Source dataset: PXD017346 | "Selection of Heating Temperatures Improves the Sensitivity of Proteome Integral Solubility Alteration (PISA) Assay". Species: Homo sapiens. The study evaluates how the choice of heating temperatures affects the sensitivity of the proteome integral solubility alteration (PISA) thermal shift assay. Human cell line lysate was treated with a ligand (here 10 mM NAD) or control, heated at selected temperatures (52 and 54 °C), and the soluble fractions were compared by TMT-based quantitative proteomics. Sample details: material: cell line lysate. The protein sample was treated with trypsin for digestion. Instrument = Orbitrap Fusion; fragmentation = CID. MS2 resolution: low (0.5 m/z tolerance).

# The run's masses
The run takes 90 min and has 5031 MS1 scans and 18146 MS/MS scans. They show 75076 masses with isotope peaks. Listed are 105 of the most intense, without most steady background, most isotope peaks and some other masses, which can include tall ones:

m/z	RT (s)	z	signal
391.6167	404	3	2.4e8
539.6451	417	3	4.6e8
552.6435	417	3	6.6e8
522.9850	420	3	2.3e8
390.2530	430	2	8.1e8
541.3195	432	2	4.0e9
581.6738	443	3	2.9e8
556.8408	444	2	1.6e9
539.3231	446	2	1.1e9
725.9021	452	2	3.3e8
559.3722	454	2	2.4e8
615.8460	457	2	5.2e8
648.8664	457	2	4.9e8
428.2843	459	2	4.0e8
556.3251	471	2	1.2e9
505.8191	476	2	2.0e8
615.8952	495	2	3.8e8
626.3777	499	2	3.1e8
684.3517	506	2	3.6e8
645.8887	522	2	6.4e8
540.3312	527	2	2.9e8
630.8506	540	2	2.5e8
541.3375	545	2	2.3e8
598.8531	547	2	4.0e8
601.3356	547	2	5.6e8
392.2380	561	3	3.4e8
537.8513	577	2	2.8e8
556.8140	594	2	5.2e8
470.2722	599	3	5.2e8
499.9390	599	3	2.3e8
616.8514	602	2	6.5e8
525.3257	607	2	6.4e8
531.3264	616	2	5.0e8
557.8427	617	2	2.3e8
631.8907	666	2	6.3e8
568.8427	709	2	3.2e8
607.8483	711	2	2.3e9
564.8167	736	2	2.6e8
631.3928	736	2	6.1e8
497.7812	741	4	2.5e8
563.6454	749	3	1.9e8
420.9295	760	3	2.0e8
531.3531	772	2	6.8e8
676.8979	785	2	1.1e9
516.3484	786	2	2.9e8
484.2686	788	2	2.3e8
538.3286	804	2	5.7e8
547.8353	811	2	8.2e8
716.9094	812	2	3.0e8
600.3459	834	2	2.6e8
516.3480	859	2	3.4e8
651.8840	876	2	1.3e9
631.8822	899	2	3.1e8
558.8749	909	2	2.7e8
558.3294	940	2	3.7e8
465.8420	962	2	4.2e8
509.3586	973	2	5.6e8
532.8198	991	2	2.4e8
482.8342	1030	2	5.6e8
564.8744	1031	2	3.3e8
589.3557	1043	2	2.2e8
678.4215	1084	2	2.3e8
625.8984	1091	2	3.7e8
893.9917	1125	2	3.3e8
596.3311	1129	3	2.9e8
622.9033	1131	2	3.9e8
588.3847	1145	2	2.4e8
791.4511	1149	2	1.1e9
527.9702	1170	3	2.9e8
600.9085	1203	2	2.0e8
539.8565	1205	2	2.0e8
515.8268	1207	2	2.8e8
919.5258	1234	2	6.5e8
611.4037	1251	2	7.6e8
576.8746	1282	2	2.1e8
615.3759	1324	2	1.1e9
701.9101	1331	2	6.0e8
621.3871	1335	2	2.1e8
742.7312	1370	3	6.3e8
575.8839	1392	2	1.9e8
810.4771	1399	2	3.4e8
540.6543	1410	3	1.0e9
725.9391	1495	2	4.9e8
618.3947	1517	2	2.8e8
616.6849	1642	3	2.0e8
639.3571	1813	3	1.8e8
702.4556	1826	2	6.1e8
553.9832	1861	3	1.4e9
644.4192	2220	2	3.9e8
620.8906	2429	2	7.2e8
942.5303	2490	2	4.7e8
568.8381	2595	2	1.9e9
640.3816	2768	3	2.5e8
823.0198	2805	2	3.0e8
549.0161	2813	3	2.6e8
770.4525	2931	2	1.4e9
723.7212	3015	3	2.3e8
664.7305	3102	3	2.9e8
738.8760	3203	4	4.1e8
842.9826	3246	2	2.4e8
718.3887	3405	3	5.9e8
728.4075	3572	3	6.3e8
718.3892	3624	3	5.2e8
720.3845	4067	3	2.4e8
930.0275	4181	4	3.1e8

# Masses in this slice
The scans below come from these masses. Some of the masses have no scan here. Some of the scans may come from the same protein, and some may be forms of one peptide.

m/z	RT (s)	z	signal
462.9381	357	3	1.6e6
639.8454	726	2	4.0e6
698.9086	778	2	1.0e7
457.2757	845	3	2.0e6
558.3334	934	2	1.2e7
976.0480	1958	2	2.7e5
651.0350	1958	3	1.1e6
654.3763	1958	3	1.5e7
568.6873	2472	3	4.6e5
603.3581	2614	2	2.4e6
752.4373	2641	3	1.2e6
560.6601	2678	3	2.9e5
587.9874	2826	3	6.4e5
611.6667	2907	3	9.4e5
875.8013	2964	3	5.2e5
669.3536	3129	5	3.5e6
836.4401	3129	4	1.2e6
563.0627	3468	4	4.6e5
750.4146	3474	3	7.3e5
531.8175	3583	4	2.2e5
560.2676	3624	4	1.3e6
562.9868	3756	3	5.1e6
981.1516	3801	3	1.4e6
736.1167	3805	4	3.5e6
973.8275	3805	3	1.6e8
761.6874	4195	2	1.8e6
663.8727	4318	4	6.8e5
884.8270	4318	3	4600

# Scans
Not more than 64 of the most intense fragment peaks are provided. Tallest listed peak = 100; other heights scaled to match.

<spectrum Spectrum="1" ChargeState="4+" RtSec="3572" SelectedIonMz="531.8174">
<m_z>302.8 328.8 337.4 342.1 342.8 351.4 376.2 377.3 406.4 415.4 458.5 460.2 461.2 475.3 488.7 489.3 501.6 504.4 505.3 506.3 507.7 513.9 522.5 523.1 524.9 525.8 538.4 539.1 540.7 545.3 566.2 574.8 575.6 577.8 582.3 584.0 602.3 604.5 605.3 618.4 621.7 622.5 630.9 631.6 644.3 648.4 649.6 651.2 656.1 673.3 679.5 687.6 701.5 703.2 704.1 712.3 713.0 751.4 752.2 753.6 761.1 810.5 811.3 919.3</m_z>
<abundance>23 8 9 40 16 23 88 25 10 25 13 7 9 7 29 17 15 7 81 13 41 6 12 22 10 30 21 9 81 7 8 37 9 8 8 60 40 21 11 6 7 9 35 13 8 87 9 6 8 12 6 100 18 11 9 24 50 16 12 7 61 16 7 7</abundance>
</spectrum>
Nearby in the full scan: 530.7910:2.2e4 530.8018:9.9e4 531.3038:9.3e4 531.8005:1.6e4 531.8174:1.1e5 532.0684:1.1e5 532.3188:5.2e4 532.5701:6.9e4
Putative peptide: (+229.16)-SALTVQFVQGIFVEK(+229.16)
Estimated confidence: 99%
Source protein: Ras-related protein Rap-1A (RAP1A, P62834) (or a close relative)
Ion assignments: 376.2 = y1 | 505.3 = y2 | 604.5 = y3 | 302.8 = y3++ | 751.4 = y4 | 525.8 = y7++ | 574.8 = y8++ | 648.4 = y9++ | 712.3 = y10++ | 701.5 = b5 | 488.7 = b7++ | 538.4 = b8++ | 630.9 = b10++ | 687.6 = b11++ | 761.1 = b12++ | 810.5 = b13++ | 602.3 = b4 or b9++ | 377.3 = y1 isotope | 506.3 = y2 isotope | 605.3 = y3 isotope

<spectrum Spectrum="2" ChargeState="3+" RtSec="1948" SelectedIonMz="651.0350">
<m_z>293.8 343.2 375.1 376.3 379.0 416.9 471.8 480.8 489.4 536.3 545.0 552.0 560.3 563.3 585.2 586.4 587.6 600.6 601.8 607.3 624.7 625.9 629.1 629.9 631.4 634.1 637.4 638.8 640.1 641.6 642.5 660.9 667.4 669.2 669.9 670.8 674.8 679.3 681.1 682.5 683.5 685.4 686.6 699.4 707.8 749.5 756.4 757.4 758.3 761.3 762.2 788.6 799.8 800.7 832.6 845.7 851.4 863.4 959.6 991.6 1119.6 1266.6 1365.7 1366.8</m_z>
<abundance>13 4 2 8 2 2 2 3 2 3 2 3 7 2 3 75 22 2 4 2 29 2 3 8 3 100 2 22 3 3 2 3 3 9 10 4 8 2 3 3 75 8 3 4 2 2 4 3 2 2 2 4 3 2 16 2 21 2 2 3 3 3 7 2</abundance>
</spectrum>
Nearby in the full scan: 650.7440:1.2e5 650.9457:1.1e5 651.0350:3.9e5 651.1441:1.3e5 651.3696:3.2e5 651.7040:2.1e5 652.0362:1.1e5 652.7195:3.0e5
Putative peptide: (+229.16)-LGYWNQQM(+15.99)VPIK(+229.16)
Estimated confidence: 99%
Source protein: Transcription elongation factor SPT5 (SUPT5H, O00267)
Ion assignments: 376.3 = y1 | 489.4 = y2 | 586.4 = y3 | 293.8 = y3++ | 685.4 = y4 | 832.6 = y5 | 480.8 = y6++ | 601.8 = y8++ | 749.5 = b4 | 863.4 = b5 | 991.6 = b6 | 1119.6 = b7 | 560.3 = b7++ | 1266.6 = b8 | 634.1 = b8++ | 1365.7 = b9 | 683.5 = b9++ | 788.6 = b11++ | 667.4 = y4-H2O | 624.7 = b8-H2O++ | 686.6 = y4 isotope | 1366.8 = b9 isotope

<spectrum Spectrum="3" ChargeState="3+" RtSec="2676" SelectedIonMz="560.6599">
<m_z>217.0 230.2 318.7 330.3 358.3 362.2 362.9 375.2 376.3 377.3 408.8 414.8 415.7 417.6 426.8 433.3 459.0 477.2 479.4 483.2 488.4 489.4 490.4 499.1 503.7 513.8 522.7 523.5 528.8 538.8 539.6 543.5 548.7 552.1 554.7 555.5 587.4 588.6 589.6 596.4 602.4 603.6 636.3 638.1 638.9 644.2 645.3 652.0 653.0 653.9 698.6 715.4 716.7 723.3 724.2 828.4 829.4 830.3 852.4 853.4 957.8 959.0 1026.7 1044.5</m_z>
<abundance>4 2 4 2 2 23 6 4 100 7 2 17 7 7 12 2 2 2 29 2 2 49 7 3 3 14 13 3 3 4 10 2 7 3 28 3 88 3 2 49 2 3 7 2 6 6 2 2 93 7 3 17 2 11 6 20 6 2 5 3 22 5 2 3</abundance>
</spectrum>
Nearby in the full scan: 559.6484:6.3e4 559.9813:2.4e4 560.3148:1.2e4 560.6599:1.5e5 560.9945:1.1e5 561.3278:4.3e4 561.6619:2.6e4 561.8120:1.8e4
Putative peptide: (+229.16)-SVADLIESM(+15.99)LK(+229.16)
Estimated confidence: 99%
Source protein: L-lactate dehydrogenase B chain (LDHB, P07195)
Ion assignments: 376.3 = y1 | 489.4 = y2 | 636.3 = y3 | 318.7 = y3++ | 723.3 = y4 | 362.2 = y4++ | 852.4 = y5 | 426.8 = y5++ | 483.2 = y6++ | 539.6 = y7++ | 602.4 = b4 | 715.4 = b5 | 828.4 = b6 | 414.8 = b6++ | 479.4 = b7++ | 1044.5 = b8 | 522.7 = b8++ | 596.4 = b9++ | 653.0 = b10++ | 513.8 = b8-H2O++ | 587.4 = b9-H2O++ | 554.7 = precursor-H2O+++ | 377.3 = y1 isotope | 490.4 = y2 isotope | 724.2 = y4 isotope | 829.4 = b6 isotope | 853.4 = y5 isotope

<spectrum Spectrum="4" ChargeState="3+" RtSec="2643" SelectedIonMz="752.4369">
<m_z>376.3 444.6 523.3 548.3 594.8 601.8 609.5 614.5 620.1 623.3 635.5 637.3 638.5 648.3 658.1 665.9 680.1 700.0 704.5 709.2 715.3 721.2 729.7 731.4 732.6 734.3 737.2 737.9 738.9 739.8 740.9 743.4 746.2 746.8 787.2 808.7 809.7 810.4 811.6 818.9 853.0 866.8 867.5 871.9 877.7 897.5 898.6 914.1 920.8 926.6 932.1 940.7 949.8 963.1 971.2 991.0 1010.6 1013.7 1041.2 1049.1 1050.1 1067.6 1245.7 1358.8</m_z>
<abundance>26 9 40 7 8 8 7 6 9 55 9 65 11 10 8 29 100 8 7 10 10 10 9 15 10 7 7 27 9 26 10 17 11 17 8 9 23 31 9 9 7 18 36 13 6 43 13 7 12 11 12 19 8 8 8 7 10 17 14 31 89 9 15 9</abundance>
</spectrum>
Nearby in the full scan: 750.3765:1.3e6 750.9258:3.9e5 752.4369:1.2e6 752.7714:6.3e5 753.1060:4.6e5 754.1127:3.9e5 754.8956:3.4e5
Putative peptide: (+229.16)-YLRPETAQGIFLNFK(+229.16)
Estimated confidence: 99%
Source protein: Glycine--tRNA ligase (GARS1, P41250)
Ion assignments: 376.3 = y1 | 523.3 = y2 | 637.3 = y3 | 897.5 = y5 | 1010.6 = y6 | 1067.6 = y7 | 594.8 = b8++ | 1245.7 = b9 | 623.3 = b9++ | 1358.8 = b10 | 680.1 = b10++ | 810.4 = b12++ | 867.5 = b13++ | 940.7 = b14++ | 614.5 = b9-H2O++ | 746.8 = precursor-H2O+++ | 638.5 = y3 isotope | 898.6 = y5 isotope

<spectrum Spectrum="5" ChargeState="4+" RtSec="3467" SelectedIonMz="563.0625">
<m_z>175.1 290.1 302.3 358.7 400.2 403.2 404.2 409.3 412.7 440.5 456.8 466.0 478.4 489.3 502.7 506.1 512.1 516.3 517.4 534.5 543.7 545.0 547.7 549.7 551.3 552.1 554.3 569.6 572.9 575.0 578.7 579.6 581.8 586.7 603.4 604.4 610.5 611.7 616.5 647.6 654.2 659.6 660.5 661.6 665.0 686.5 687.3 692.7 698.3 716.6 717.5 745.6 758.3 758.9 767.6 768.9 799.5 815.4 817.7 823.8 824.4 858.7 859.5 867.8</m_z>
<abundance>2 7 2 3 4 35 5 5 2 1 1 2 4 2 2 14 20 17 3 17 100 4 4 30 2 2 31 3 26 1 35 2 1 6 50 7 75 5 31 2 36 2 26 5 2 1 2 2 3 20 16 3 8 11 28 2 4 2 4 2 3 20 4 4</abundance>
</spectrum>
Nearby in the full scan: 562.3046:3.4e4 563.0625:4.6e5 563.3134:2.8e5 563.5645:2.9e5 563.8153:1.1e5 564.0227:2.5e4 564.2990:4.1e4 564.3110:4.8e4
Putative peptide: (+229.16)-APFAAHGYGAFLTLSILDR
Estimated confidence: 99%
Source protein: Proteasome subunit beta type-2 (PSMB2, P49721)
Ion assignments: 290.1 = y2 | 403.2 = y3 | 516.3 = y4 | 603.4 = y5 | 716.6 = y6 | 616.5 = b4 | 687.3 = b5 | 824.4 = b6 | 586.7 = b10++ | 660.5 = b11++ | 767.6 = b13++ | 867.8 = b15++ | 799.5 = y7-H2O | 858.7 = b15-H2O++ | 404.2 = y3 isotope | 604.4 = y5 isotope

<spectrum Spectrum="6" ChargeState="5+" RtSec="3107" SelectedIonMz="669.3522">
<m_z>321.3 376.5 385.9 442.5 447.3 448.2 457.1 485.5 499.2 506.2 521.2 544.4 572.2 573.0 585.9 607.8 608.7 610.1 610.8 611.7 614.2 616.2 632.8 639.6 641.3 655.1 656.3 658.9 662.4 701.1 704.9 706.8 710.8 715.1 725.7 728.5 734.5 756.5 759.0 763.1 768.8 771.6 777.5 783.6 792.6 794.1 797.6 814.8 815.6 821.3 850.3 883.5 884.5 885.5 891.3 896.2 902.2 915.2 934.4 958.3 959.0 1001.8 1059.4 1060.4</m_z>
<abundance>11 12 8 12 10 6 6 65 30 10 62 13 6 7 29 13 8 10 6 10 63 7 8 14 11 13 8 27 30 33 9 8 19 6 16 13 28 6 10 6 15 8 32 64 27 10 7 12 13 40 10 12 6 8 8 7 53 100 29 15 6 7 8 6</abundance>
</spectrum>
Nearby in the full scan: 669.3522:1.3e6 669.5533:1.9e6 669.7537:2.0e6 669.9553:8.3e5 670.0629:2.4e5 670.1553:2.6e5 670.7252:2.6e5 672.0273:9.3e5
Putative peptide: (+229.16)-ELNSPILFAFSHLESSDGEAGRDPPAK(+229.16)
Estimated confidence: 99%
Source protein: Adhesion G protein-coupled receptor E5 (ADGRE5, P48960)
Ion assignments: 447.3 = y2 | 544.4 = y3 | 641.3 = y4 | 321.3 = y4++ | 756.5 = y5 | 485.5 = y7++ | 521.2 = y8++ | 614.2 = y10++ | 715.1 = y12++ | 506.2 = y13+++ | 883.5 = b6 | 850.3 = b13++ | 958.3 = b15++ | 1001.8 = b16++ | 884.5 = b6 isotope

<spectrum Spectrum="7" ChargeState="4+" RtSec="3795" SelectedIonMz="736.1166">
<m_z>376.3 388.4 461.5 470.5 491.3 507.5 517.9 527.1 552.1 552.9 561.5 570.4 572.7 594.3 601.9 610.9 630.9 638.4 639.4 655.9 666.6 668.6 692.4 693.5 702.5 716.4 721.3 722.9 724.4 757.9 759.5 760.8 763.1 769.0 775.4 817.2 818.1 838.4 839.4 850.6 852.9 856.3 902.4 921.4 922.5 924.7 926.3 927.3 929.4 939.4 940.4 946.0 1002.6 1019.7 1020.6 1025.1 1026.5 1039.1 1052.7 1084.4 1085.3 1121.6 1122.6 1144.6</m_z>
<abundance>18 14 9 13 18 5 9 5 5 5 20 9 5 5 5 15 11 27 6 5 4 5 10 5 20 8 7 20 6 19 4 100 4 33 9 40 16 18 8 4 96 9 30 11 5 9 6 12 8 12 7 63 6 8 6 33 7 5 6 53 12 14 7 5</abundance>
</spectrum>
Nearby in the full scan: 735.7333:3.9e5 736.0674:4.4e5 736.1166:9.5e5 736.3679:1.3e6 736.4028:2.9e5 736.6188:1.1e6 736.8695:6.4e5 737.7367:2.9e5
Putative peptide: (+229.16)-YSNEDTLSVALPYFWEHFDK(+229.16) + a sodium ion in place of a proton (+21.982 Da) (site open)
Estimated confidence: 90%
Source protein: Elongation factor 1-gamma (EEF1G, P26641)
Ion assignments: 376.3 = y1 | 491.3 = y2 | 638.4 = y3 | 775.4 = y4 | 388.4 = y4++ | 926.3 = y5 | 817.2 = y10++ | 852.9 = y11++ | 902.4 = y12++ | 594.3 = b3 | 838.4 = b5 | 939.4 = b6 | 760.8 = b12++ | 1084.4 = b16++ | 921.4 = b6-H2O | 1121.6 = b8-H2O | 639.4 = y3 isotope | 839.4 = b5 isotope | 922.5 = b6-H2O isotope | 940.4 = b6 isotope

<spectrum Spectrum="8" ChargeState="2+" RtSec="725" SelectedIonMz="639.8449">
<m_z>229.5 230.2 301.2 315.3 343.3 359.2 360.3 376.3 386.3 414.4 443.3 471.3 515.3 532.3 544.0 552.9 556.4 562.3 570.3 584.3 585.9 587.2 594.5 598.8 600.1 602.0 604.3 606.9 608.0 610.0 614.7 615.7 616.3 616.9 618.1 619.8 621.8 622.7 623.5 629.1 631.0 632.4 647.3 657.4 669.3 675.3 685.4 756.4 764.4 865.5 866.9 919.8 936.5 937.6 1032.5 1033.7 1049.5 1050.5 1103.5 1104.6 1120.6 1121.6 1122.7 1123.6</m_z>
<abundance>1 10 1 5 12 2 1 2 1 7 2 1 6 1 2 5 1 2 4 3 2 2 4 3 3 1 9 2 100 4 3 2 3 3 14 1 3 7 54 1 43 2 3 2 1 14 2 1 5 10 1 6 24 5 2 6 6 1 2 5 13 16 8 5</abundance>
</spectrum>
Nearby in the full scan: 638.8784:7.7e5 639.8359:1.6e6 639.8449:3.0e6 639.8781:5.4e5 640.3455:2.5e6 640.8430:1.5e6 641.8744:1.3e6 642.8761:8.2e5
Putative peptide: (+229.16)-LATC(+57.02)PFNAR
Estimated confidence: 99%
Source protein: Gametocyte-specific factor 1 (GTSF1, Q8WW33)
Ion assignments: 604.3 = y5 | 764.4 = y6 | 865.5 = y7 | 936.5 = y8 | 343.3 = b1 | 414.4 = b2 | 515.3 = b3 | 675.3 = b4 | 1033.7 = b7 | 1104.6 = b8 | 587.2 = y5-NH3 | 657.4 = b4-H2O | 315.3 = a1 | 647.3 = a4 | 631.0 = precursor-H2O++ | 937.6 = y8 isotope

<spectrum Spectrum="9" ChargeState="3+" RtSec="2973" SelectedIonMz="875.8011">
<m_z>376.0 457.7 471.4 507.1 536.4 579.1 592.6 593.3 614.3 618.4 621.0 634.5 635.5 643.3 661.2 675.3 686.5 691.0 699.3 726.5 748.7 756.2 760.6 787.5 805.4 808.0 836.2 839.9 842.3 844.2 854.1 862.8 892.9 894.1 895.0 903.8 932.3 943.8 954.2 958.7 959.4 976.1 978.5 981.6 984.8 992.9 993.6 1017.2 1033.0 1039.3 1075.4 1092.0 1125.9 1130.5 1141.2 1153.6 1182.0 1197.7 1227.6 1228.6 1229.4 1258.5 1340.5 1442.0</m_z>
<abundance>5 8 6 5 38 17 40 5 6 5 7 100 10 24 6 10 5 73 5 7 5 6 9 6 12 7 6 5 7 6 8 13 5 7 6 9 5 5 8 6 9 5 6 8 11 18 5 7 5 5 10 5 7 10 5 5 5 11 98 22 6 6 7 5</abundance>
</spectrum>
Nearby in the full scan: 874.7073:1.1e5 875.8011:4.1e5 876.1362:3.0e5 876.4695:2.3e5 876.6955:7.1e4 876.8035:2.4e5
Putative peptide: (+229.16)-SAQTTSHELTIPNDLIGC(+57.02)IIGR
Estimated confidence: 99%
Source protein: Poly(rC)-binding protein 2 (PCBP2, Q15366)
Ion assignments: 618.4 = y5 | 675.3 = y6 | 1130.5 = y10 | 1227.6 = y11 | 614.3 = y11++ | 842.3 = y15++ | 536.4 = b8++ | 592.6 = b9++ | 643.3 = b10++ | 862.8 = b14++ | 976.1 = b16++ | 1141.2 = b19++ | 1197.7 = b20++ | 634.5 = b10-H2O++ | 691.0 = b11-H2O++ | 1075.4 = b18-H2O++ | 805.4 = b6 or b13++ | 1228.6 = y11 isotope

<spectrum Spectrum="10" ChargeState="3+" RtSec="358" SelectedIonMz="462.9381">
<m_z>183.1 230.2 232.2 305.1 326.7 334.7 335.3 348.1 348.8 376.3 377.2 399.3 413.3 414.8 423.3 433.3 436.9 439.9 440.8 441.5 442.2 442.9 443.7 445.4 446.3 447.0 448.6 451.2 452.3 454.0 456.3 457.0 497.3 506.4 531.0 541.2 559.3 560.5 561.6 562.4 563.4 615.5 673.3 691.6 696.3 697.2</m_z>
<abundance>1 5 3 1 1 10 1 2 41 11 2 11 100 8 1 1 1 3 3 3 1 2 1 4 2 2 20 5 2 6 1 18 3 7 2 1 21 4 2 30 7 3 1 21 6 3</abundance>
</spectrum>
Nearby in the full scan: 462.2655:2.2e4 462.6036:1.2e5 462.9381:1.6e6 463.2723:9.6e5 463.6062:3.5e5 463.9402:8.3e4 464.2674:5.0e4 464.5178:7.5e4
Putative peptide: (+229.16)-ESLHEVSK(+229.16)
Estimated confidence: 99%
Source protein: Mitochondrial import inner membrane translocase subunit TIM44 (TIMM44, O43615)
Ion assignments: 376.3 = y1 | 232.2 = y2++ | 562.4 = y3 | 691.6 = y4 | 414.8 = y5++ | 559.3 = b3 | 696.3 = b4 | 348.8 = b4++ | 413.3 = b5++ | 497.3 = b7-H2O++ | 457.0 = precursor-H2O+++ | 377.2 = y1 isotope | 560.5 = b3 isotope | 563.4 = y3 isotope | 697.2 = b4 isotope

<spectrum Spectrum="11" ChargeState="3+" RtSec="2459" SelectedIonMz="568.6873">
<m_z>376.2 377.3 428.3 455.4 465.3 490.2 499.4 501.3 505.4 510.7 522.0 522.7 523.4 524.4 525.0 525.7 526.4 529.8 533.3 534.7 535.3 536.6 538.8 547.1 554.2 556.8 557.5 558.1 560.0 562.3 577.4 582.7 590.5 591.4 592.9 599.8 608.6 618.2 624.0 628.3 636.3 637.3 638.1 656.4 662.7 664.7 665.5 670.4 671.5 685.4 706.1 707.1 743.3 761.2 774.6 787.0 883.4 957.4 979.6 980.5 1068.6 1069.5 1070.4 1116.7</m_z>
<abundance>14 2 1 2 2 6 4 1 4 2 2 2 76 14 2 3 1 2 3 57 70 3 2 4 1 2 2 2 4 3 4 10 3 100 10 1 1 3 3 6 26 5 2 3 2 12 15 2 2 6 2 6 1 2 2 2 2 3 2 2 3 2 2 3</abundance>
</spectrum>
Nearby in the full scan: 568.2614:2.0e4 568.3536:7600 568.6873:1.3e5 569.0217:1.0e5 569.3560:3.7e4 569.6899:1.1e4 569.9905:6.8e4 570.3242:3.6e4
Putative peptide: (+229.16)-ITLAGPTNAIFK(+229.16)
Estimated confidence: 99%
Source protein: Poly(rC)-binding protein 2 (PCBP2, Q15366)
Ion assignments: 376.2 = y1 | 523.4 = y2 | 636.3 = y3 | 538.8 = y8++ | 628.3 = b4 | 685.4 = b5 | 883.4 = b7 | 499.4 = b8++ | 1068.6 = b9 | 535.3 = b9++ | 591.4 = b10++ | 664.7 = b11++ | 490.2 = b8-H2O++ | 525.7 = b9-H2O++ | 582.7 = b10-H2O++ or b10-NH3++ | 377.3 = y1 isotope | 524.4 = y2 isotope | 637.3 = y3 isotope | 1069.5 = b9 isotope

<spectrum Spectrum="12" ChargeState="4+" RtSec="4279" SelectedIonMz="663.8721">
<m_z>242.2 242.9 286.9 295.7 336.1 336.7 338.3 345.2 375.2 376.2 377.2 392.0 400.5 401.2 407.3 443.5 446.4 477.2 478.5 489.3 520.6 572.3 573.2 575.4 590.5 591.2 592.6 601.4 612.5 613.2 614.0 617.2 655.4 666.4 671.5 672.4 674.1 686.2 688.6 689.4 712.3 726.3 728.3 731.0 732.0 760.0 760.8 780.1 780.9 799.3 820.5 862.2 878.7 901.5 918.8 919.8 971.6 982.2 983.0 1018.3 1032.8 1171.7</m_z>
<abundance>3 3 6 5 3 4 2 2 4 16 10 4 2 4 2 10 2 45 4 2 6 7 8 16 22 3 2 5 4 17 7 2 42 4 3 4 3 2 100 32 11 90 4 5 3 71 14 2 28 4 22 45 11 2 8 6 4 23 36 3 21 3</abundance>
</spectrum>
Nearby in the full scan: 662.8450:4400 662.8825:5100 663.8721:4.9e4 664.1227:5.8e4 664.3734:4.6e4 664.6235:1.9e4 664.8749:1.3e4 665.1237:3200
Putative peptide: (+229.16)-NDSSFLSTLHEVYLQVLTK(+229.16)
Estimated confidence: 99%
Source protein: mRNA-decapping enzyme 1A (DCP1A, Q9NPI6)
Ion assignments: 376.2 = y1 | 477.2 = y2 | 590.5 = y3 | 295.7 = y3++ | 345.2 = y4++ | 666.4 = b10++ | 731.0 = b11++ | 780.9 = b12++ | 862.2 = b13++ | 918.8 = b14++ | 983.0 = b15++ | 572.3 = y3-H2O | 671.5 = y4-H2O | 672.4 = y4-NH3

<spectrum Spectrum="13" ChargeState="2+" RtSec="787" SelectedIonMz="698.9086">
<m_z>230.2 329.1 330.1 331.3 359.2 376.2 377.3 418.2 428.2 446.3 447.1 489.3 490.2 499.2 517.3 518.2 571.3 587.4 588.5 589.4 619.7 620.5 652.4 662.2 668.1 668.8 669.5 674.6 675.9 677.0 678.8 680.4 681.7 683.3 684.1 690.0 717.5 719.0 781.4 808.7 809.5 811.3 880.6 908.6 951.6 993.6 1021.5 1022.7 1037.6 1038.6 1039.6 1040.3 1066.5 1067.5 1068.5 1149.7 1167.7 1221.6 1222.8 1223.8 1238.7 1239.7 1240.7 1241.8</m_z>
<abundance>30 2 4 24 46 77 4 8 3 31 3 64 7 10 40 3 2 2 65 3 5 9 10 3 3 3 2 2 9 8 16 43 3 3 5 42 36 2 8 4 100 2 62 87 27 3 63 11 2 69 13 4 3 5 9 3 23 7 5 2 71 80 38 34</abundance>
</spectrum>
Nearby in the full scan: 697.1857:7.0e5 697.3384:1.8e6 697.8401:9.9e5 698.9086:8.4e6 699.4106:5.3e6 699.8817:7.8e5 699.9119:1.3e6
Putative peptide: (+229.16)-ESAYEVIK(+229.16)
Estimated confidence: 99%
Source protein: L-lactate dehydrogenase B chain (LDHB, P07195) (or a close relative)
Ion assignments: 376.2 = y1 | 588.5 = y3 | 717.5 = y4 | 880.6 = y5 | 951.6 = y6 | 1038.6 = y7 | 359.2 = b1 | 446.3 = b2 | 517.3 = b3 | 680.4 = b4 | 809.5 = b5 | 908.6 = b6 | 1021.5 = b7 | 428.2 = b2-H2O | 499.2 = b3-H2O | 331.3 = a1 | 418.2 = a2 | 652.4 = a4 | 781.4 = a5 | 993.6 = a7 | 489.3 = a3 or y2 | 690.0 = precursor-H2O++ | 377.3 = y1 isotope | 518.2 = b3 isotope | 589.4 = y3 isotope | 1039.6 = y7 isotope

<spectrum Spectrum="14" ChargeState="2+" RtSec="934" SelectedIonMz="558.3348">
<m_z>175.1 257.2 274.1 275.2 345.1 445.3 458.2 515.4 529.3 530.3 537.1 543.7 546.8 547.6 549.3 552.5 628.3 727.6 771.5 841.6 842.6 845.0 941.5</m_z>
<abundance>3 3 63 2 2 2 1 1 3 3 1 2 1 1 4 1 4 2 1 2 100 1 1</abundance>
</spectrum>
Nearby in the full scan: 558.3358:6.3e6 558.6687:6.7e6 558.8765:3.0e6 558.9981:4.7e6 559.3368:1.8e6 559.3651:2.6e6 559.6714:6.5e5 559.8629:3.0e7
Putative peptide: (+229.16)-DLAVVDVR
Estimated confidence: 99%
Source protein: Nucleolin (NCL, P19338)
Ion assignments: 175.1 = y1 | 274.1 = y2 | 345.1 = b1 | 458.2 = b2 | 529.3 = b3 | 628.3 = b4 | 727.6 = b5 | 842.6 = b6 | 257.2 = y2-NH3 | 549.3 = precursor-H2O++

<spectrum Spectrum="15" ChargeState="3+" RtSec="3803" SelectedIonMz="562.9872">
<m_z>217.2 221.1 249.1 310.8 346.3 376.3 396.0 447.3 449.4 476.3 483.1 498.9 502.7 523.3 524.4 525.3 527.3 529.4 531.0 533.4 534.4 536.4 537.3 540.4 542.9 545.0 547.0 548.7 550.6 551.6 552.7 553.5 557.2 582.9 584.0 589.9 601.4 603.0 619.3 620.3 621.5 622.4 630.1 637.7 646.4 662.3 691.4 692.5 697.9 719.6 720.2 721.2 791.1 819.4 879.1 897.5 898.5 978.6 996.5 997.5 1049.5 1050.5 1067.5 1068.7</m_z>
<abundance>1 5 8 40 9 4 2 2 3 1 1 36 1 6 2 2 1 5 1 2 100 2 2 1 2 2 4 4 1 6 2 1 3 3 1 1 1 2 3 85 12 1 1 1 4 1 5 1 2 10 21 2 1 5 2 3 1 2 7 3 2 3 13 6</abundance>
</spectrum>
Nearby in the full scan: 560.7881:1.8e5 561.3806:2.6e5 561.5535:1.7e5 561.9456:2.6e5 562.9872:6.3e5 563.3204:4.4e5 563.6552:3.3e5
Putative peptide: TFFSFPAVVAPFK(+229.16)
Estimated confidence: 99%
Source protein: Glycine--tRNA ligase (GARS1, P41250)
Ion assignments: 376.3 = y1 | 523.3 = y2 | 620.3 = y3 | 310.8 = y3++ | 691.4 = y4 | 346.3 = y4++ | 529.4 = y8++ | 646.4 = y10++ | 720.2 = y11++ | 249.1 = b2 | 897.5 = b8 | 449.4 = b8++ | 996.5 = b9 | 498.9 = b9++ | 1067.5 = b10 | 534.4 = b10++ | 582.9 = b11++ | 1049.5 = b10-H2O | 221.1 = a2 | 524.4 = y2 isotope | 692.5 = y4 isotope | 898.5 = b8 isotope | 997.5 = b9 isotope | 1068.7 = b10 isotope

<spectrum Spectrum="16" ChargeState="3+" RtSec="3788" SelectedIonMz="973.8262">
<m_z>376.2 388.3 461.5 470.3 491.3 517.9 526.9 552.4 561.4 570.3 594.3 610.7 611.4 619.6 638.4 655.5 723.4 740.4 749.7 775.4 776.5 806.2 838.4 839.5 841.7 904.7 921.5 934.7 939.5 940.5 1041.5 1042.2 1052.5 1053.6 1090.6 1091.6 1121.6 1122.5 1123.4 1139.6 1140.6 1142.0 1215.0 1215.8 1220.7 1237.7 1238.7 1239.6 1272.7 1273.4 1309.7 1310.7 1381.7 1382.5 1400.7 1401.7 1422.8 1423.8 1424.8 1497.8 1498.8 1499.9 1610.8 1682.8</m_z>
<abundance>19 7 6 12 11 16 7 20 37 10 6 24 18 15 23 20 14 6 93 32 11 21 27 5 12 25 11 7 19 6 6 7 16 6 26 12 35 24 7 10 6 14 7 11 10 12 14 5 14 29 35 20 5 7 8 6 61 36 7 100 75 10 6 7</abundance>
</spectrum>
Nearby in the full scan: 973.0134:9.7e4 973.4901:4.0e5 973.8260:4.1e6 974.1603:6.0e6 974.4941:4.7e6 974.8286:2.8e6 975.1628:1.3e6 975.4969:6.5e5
Against scan 7, this peptide measures about 21.98 Da lighter. The peaks in common include that scan's b3, b5, b6, y1, y2, y3, y4 and y4++. Shifted by that mass, divided by the ion's charge: that scan's y5 to 904.7, y10++ to 806.2, y11++ to 841.7.
Putative peptide: (+229.16)-YSNEDTLSVALPYFWEHFDK(+229.16)
Estimated confidence: 99%
Source protein: Elongation factor 1-gamma (EEF1G, P26641)
Ion assignments: 376.2 = y1 | 491.3 = y2 | 638.4 = y3 | 775.4 = y4 | 388.3 = y4++ | 904.7 = y5 | 1090.6 = y6 | 1237.7 = y7 | 619.6 = y7++ | 1400.7 = y8 | 1497.8 = y9 | 749.7 = y9++ | 1610.8 = y10 | 806.2 = y10++ | 841.7 = y11++ | 561.4 = y11+++ | 934.7 = y13++ | 1041.5 = y15++ | 594.3 = b3 | 723.4 = b4 | 838.4 = b5 | 939.5 = b6 | 470.3 = b6++ | 1052.5 = b7 | 526.9 = b7++ | 1139.6 = b8 | 570.3 = b8++ | 1238.7 = b9 | 1309.7 = b10 | 655.5 = b10++ | 1422.8 = b11 | 1682.8 = b13 | 1142.0 = b17++ | 1215.0 = b18++ | 1272.7 = b19++ | 921.5 = b6-H2O | 1121.6 = b8-H2O | 1220.7 = y18++ or b9-H2O | 776.5 = y4 isotope | 839.5 = b5 isotope | 940.5 = b6 isotope | 1053.6 = b7 isotope | 1091.6 = y6 isotope | 1140.6 = b8 isotope | 1239.6 = b9 isotope | 1310.7 = b10 isotope | 1401.7 = y8 isotope | 1423.8 = b11 isotope | 1498.8 = y9 isotope

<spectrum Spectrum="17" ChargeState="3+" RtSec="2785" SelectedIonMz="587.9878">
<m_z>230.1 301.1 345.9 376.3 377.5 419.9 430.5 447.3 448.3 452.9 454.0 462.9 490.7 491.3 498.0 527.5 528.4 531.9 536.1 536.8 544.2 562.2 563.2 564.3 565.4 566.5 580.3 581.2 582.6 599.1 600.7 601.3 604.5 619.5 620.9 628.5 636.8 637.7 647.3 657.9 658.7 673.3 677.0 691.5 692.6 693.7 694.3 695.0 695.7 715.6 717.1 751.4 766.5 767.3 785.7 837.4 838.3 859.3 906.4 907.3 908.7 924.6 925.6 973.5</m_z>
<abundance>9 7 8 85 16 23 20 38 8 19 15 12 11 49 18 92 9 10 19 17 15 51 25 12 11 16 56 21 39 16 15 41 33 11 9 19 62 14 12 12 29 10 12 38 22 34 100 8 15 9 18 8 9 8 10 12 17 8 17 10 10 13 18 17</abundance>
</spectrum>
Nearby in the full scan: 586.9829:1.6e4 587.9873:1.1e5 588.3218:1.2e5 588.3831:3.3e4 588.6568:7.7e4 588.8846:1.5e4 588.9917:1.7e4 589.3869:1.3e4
Putative peptide: (+229.16)-FIEFASFEDAK(+229.16)
Estimated confidence: 99%
Source protein: Nucleolin (NCL, P19338)
Ion assignments: 376.3 = y1 | 447.3 = y2 | 562.2 = y3 | 691.5 = y4 | 419.9 = y5++ | 925.6 = y6 | 636.8 = y9++ | 619.5 = b3 | 766.5 = b4 | 924.6 = b6 | 462.9 = b6++ | 536.8 = b7++ | 694.3 = b10++ | 527.5 = b7-H2O++ | 377.5 = y1 isotope | 448.3 = y2 isotope | 563.2 = y3 isotope | 692.6 = y4 isotope

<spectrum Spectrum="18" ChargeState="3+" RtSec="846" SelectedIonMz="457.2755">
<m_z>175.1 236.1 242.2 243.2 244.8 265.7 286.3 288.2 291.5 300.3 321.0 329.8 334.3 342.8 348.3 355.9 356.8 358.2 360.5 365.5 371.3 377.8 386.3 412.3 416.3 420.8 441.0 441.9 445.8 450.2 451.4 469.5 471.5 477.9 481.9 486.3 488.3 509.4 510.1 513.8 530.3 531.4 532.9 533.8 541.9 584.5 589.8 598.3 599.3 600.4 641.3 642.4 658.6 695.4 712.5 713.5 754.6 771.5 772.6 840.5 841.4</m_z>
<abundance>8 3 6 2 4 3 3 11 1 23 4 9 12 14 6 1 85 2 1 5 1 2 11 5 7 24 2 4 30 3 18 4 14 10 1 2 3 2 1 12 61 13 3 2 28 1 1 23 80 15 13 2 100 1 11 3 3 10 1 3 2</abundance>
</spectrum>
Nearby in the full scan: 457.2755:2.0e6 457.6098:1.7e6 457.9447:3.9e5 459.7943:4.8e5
Putative peptide: (+229.16)-LQQLQNQIR
Estimated confidence: 99%
Source protein: Palladin (PALLD, Q8WX93)
Ion assignments: 175.1 = y1 | 288.2 = y2 | 416.3 = y3 | 530.3 = y4 | 265.7 = y4++ | 329.8 = y5++ | 771.5 = y6 | 386.3 = y6++ | 450.2 = y7++ | 599.3 = b3 | 300.3 = b3++ | 712.5 = b4 | 356.8 = b4++ | 840.5 = b5 | 420.8 = b5++ | 477.9 = b6++ | 541.9 = b7++ | 598.3 = b8++ | 641.3 = y5-NH3 | 532.9 = b7-H2O++ | 451.4 = precursor-H2O+++ | 531.4 = y4 isotope | 600.4 = b3 isotope | 642.4 = y5-NH3 isotope | 713.5 = b4 isotope | 772.6 = y6 isotope | 841.4 = b5 isotope

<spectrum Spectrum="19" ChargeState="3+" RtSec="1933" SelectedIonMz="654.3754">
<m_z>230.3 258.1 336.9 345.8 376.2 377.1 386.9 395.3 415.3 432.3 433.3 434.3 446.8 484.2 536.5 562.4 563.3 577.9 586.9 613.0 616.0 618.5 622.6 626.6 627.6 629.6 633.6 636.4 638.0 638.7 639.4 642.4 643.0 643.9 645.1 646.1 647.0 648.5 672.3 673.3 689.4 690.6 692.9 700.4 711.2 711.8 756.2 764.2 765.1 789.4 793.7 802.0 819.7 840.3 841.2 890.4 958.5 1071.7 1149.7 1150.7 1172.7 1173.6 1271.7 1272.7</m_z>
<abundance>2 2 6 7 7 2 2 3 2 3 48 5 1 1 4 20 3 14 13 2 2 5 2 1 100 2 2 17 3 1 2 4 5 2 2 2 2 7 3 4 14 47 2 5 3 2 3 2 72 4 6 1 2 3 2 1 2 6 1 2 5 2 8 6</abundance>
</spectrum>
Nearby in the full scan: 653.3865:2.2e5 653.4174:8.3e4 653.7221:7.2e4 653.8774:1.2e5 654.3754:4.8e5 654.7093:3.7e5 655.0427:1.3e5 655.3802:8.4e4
Putative peptide: (+229.16)-FLQAPGDLTVQEGK(+229.16)
Estimated confidence: 99%
Source protein: Palladin (PALLD, Q8WX93)
Ion assignments: 376.2 = y1 | 433.3 = y2 | 562.4 = y3 | 690.6 = y4 | 789.4 = y5 | 395.3 = y5++ | 618.5 = b3 | 689.4 = b4 | 1071.7 = b8 | 536.5 = b8++ | 1172.7 = b9 | 586.9 = b9++ | 1271.7 = b10 | 636.4 = b10++ | 700.4 = b11++ | 765.1 = b12++ | 415.3 = y2-H2O | 577.9 = b9-H2O++ | 627.6 = b10-H2O++ | 648.5 = precursor-H2O+++ | 434.3 = y2 isotope | 563.3 = y3 isotope | 1173.6 = b9 isotope

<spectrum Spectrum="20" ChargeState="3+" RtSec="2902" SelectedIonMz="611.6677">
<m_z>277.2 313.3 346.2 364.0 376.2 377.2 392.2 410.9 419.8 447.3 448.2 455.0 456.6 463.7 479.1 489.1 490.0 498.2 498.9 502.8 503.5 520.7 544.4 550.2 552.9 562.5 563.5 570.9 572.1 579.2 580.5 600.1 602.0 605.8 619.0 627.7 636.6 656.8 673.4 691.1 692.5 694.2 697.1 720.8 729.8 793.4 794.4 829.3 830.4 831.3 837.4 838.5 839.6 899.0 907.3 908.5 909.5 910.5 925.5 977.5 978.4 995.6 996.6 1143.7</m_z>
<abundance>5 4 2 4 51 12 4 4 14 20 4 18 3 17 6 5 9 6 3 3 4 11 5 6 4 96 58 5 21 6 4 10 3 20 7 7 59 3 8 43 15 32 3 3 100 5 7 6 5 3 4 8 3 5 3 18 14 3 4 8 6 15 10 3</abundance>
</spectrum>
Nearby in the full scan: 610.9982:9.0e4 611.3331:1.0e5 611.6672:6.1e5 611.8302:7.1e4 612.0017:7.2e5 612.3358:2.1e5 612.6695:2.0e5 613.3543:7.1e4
Relative to scan 17, this peptide measures about 71.04 Da heavier. The peaks in common include scan 17's y1, y2, y3 and y6. Shifted by that mass, divided by the ion's charge: that scan's b6 to 995.6 (b7 here), b10++ to 729.8 (b11++ here).
Putative peptide: (+229.16)-AFIEFASFEDAK(+229.16)
Estimated confidence: 99%
Source protein: Nucleolin (NCL, P19338)
Ion assignments: 376.2 = y1 | 447.3 = y2 | 562.5 = y3 | 838.5 = y5 | 925.5 = y6 | 463.7 = y6++ | 1143.7 = y8 | 908.5 = b6 | 455.0 = b6++ | 995.6 = b7 | 694.2 = b10++ | 729.8 = b11++ | 673.4 = y4-H2O | 977.5 = b7-H2O | 572.1 = b8++ or y8++ | 636.6 = b9++ or y9++ | 605.8 = precursor-H2O+++ | 377.2 = y1 isotope | 839.6 = y5 isotope

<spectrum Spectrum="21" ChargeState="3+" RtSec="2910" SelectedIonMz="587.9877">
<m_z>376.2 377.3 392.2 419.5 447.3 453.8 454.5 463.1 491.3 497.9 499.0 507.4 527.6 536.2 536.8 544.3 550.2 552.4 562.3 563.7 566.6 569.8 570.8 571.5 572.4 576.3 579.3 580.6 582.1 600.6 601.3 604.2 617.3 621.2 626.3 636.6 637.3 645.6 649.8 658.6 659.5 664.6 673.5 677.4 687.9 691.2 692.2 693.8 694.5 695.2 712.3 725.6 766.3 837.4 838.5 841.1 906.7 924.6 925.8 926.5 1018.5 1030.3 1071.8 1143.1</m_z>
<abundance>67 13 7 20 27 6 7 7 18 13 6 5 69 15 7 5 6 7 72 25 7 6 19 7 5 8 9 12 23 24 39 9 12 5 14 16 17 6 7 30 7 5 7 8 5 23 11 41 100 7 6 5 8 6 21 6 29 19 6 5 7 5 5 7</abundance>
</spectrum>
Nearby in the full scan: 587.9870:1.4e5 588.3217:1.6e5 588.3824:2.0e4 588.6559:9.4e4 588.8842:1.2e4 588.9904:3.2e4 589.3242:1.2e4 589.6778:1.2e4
Same precursor as scan 17, but 2 min later. Recurring here: scan 17's b4, b6, y1, y2, y3, y4 and y9++.
Putative peptide: (+229.16)-FIEFASFEDAK(+229.16)
Estimated confidence: 99%
Source protein: Nucleolin (NCL, P19338)
Ion assignments: 376.2 = y1 | 447.3 = y2 | 562.3 = y3 | 691.2 = y4 | 838.5 = y5 | 637.3 = y9++ | 766.3 = b4 | 837.4 = b5 | 924.6 = b6 | 536.2 = b7++ | 600.6 = b8++ | 658.6 = b9++ | 544.3 = y3-H2O | 527.6 = b7-H2O++ | 419.5 = b5++ or y5++ | 693.8 = b10++ or y10++ | 582.1 = precursor-H2O+++ | 692.2 = y4 isotope | 925.8 = b6 isotope

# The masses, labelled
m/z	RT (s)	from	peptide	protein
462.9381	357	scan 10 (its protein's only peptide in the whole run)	(+229.16)-ESLHEVSK(+229.16)	TIMM44 (rests on one peptide)
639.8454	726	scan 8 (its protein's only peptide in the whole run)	(+229.16)-LATC(+57.02)PFNAR	GTSF1 (rests on one peptide)
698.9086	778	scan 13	(+229.16)-ESAYEVIK(+229.16)	LDHB (or a close relative)
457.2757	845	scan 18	(+229.16)-LQQLQNQIR	PALLD
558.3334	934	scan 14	(+229.16)-DLAVVDVR	NCL
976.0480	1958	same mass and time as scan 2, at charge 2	(+229.16)-LGYWNQQM(+15.99)VPIK(+229.16)	SUPT5H
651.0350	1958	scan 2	(+229.16)-LGYWNQQM(+15.99)VPIK(+229.16)	SUPT5H
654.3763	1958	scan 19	(+229.16)-FLQAPGDLTVQEGK(+229.16)	PALLD
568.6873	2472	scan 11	(+229.16)-ITLAGPTNAIFK(+229.16)	PCBP2
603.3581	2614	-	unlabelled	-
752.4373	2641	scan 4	(+229.16)-YLRPETAQGIFLNFK(+229.16)	GARS1
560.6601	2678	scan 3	(+229.16)-SVADLIESM(+15.99)LK(+229.16)	LDHB
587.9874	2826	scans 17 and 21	(+229.16)-FIEFASFEDAK(+229.16)	NCL
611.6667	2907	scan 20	(+229.16)-AFIEFASFEDAK(+229.16)	NCL
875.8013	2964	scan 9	(+229.16)-SAQTTSHELTIPNDLIGC(+57.02)IIGR	PCBP2
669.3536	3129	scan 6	(+229.16)-ELNSPILFAFSHLESSDGEAGRDPPAK(+229.16)	ADGRE5
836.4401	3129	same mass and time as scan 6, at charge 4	(+229.16)-ELNSPILFAFSHLESSDGEAGRDPPAK(+229.16)	ADGRE5
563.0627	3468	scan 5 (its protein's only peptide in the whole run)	(+229.16)-APFAAHGYGAFLTLSILDR	PSMB2 (rests on one peptide)
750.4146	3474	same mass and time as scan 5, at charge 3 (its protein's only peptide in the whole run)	(+229.16)-APFAAHGYGAFLTLSILDR	PSMB2 (rests on one peptide)
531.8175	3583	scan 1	(+229.16)-SALTVQFVQGIFVEK(+229.16)	RAP1A (or a close relative)
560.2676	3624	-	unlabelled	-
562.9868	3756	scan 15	TFFSFPAVVAPFK(+229.16)	GARS1
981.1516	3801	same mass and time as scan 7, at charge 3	(+229.16)-YSNEDTLSVALPYFWEHFDK(+229.16) with a sodium ion in place of a proton (+21.982 Da) (unlocalised)	EEF1G
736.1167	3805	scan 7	(+229.16)-YSNEDTLSVALPYFWEHFDK(+229.16) + a sodium ion in place of a proton (+21.982 Da) (site open)	EEF1G
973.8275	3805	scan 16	(+229.16)-YSNEDTLSVALPYFWEHFDK(+229.16)	EEF1G
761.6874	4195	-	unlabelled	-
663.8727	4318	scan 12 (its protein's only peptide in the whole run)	(+229.16)-NDSSFLSTLHEVYLQVLTK(+229.16)	DCP1A (rests on one peptide)
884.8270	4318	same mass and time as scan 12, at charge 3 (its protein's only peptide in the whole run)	(+229.16)-NDSSFLSTLHEVYLQVLTK(+229.16)	DCP1A (rests on one peptide)

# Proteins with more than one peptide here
- Scans 3 and 13: 2 peptides of L-lactate dehydrogenase B chain (LDHB, P07195). These scans cover residues 237-244 and 256-266 of its 334 residues. 1 of the peptides could also come from a close relative.
- Scans 4 and 15: 2 peptides of Glycine--tRNA ligase (GARS1, P41250). These scans cover residues 295-309 and 603-615 of its 739 residues.
- Scans 9 and 11: 2 peptides of Poly(rC)-binding protein 2 (PCBP2, Q15366). These scans cover residues 59-70 and 284-305 of its 365 residues.
- Scans 14, 17, 20 and 21: 3 peptides of Nucleolin (NCL, P19338). These scans cover residues 335-342 and 526-537 of its 710 residues.
- Scans 18 and 19: 2 peptides of Palladin (PALLD, Q8WX93). These scans cover residues 660-668 and 1137-1150 of its 1383 residues.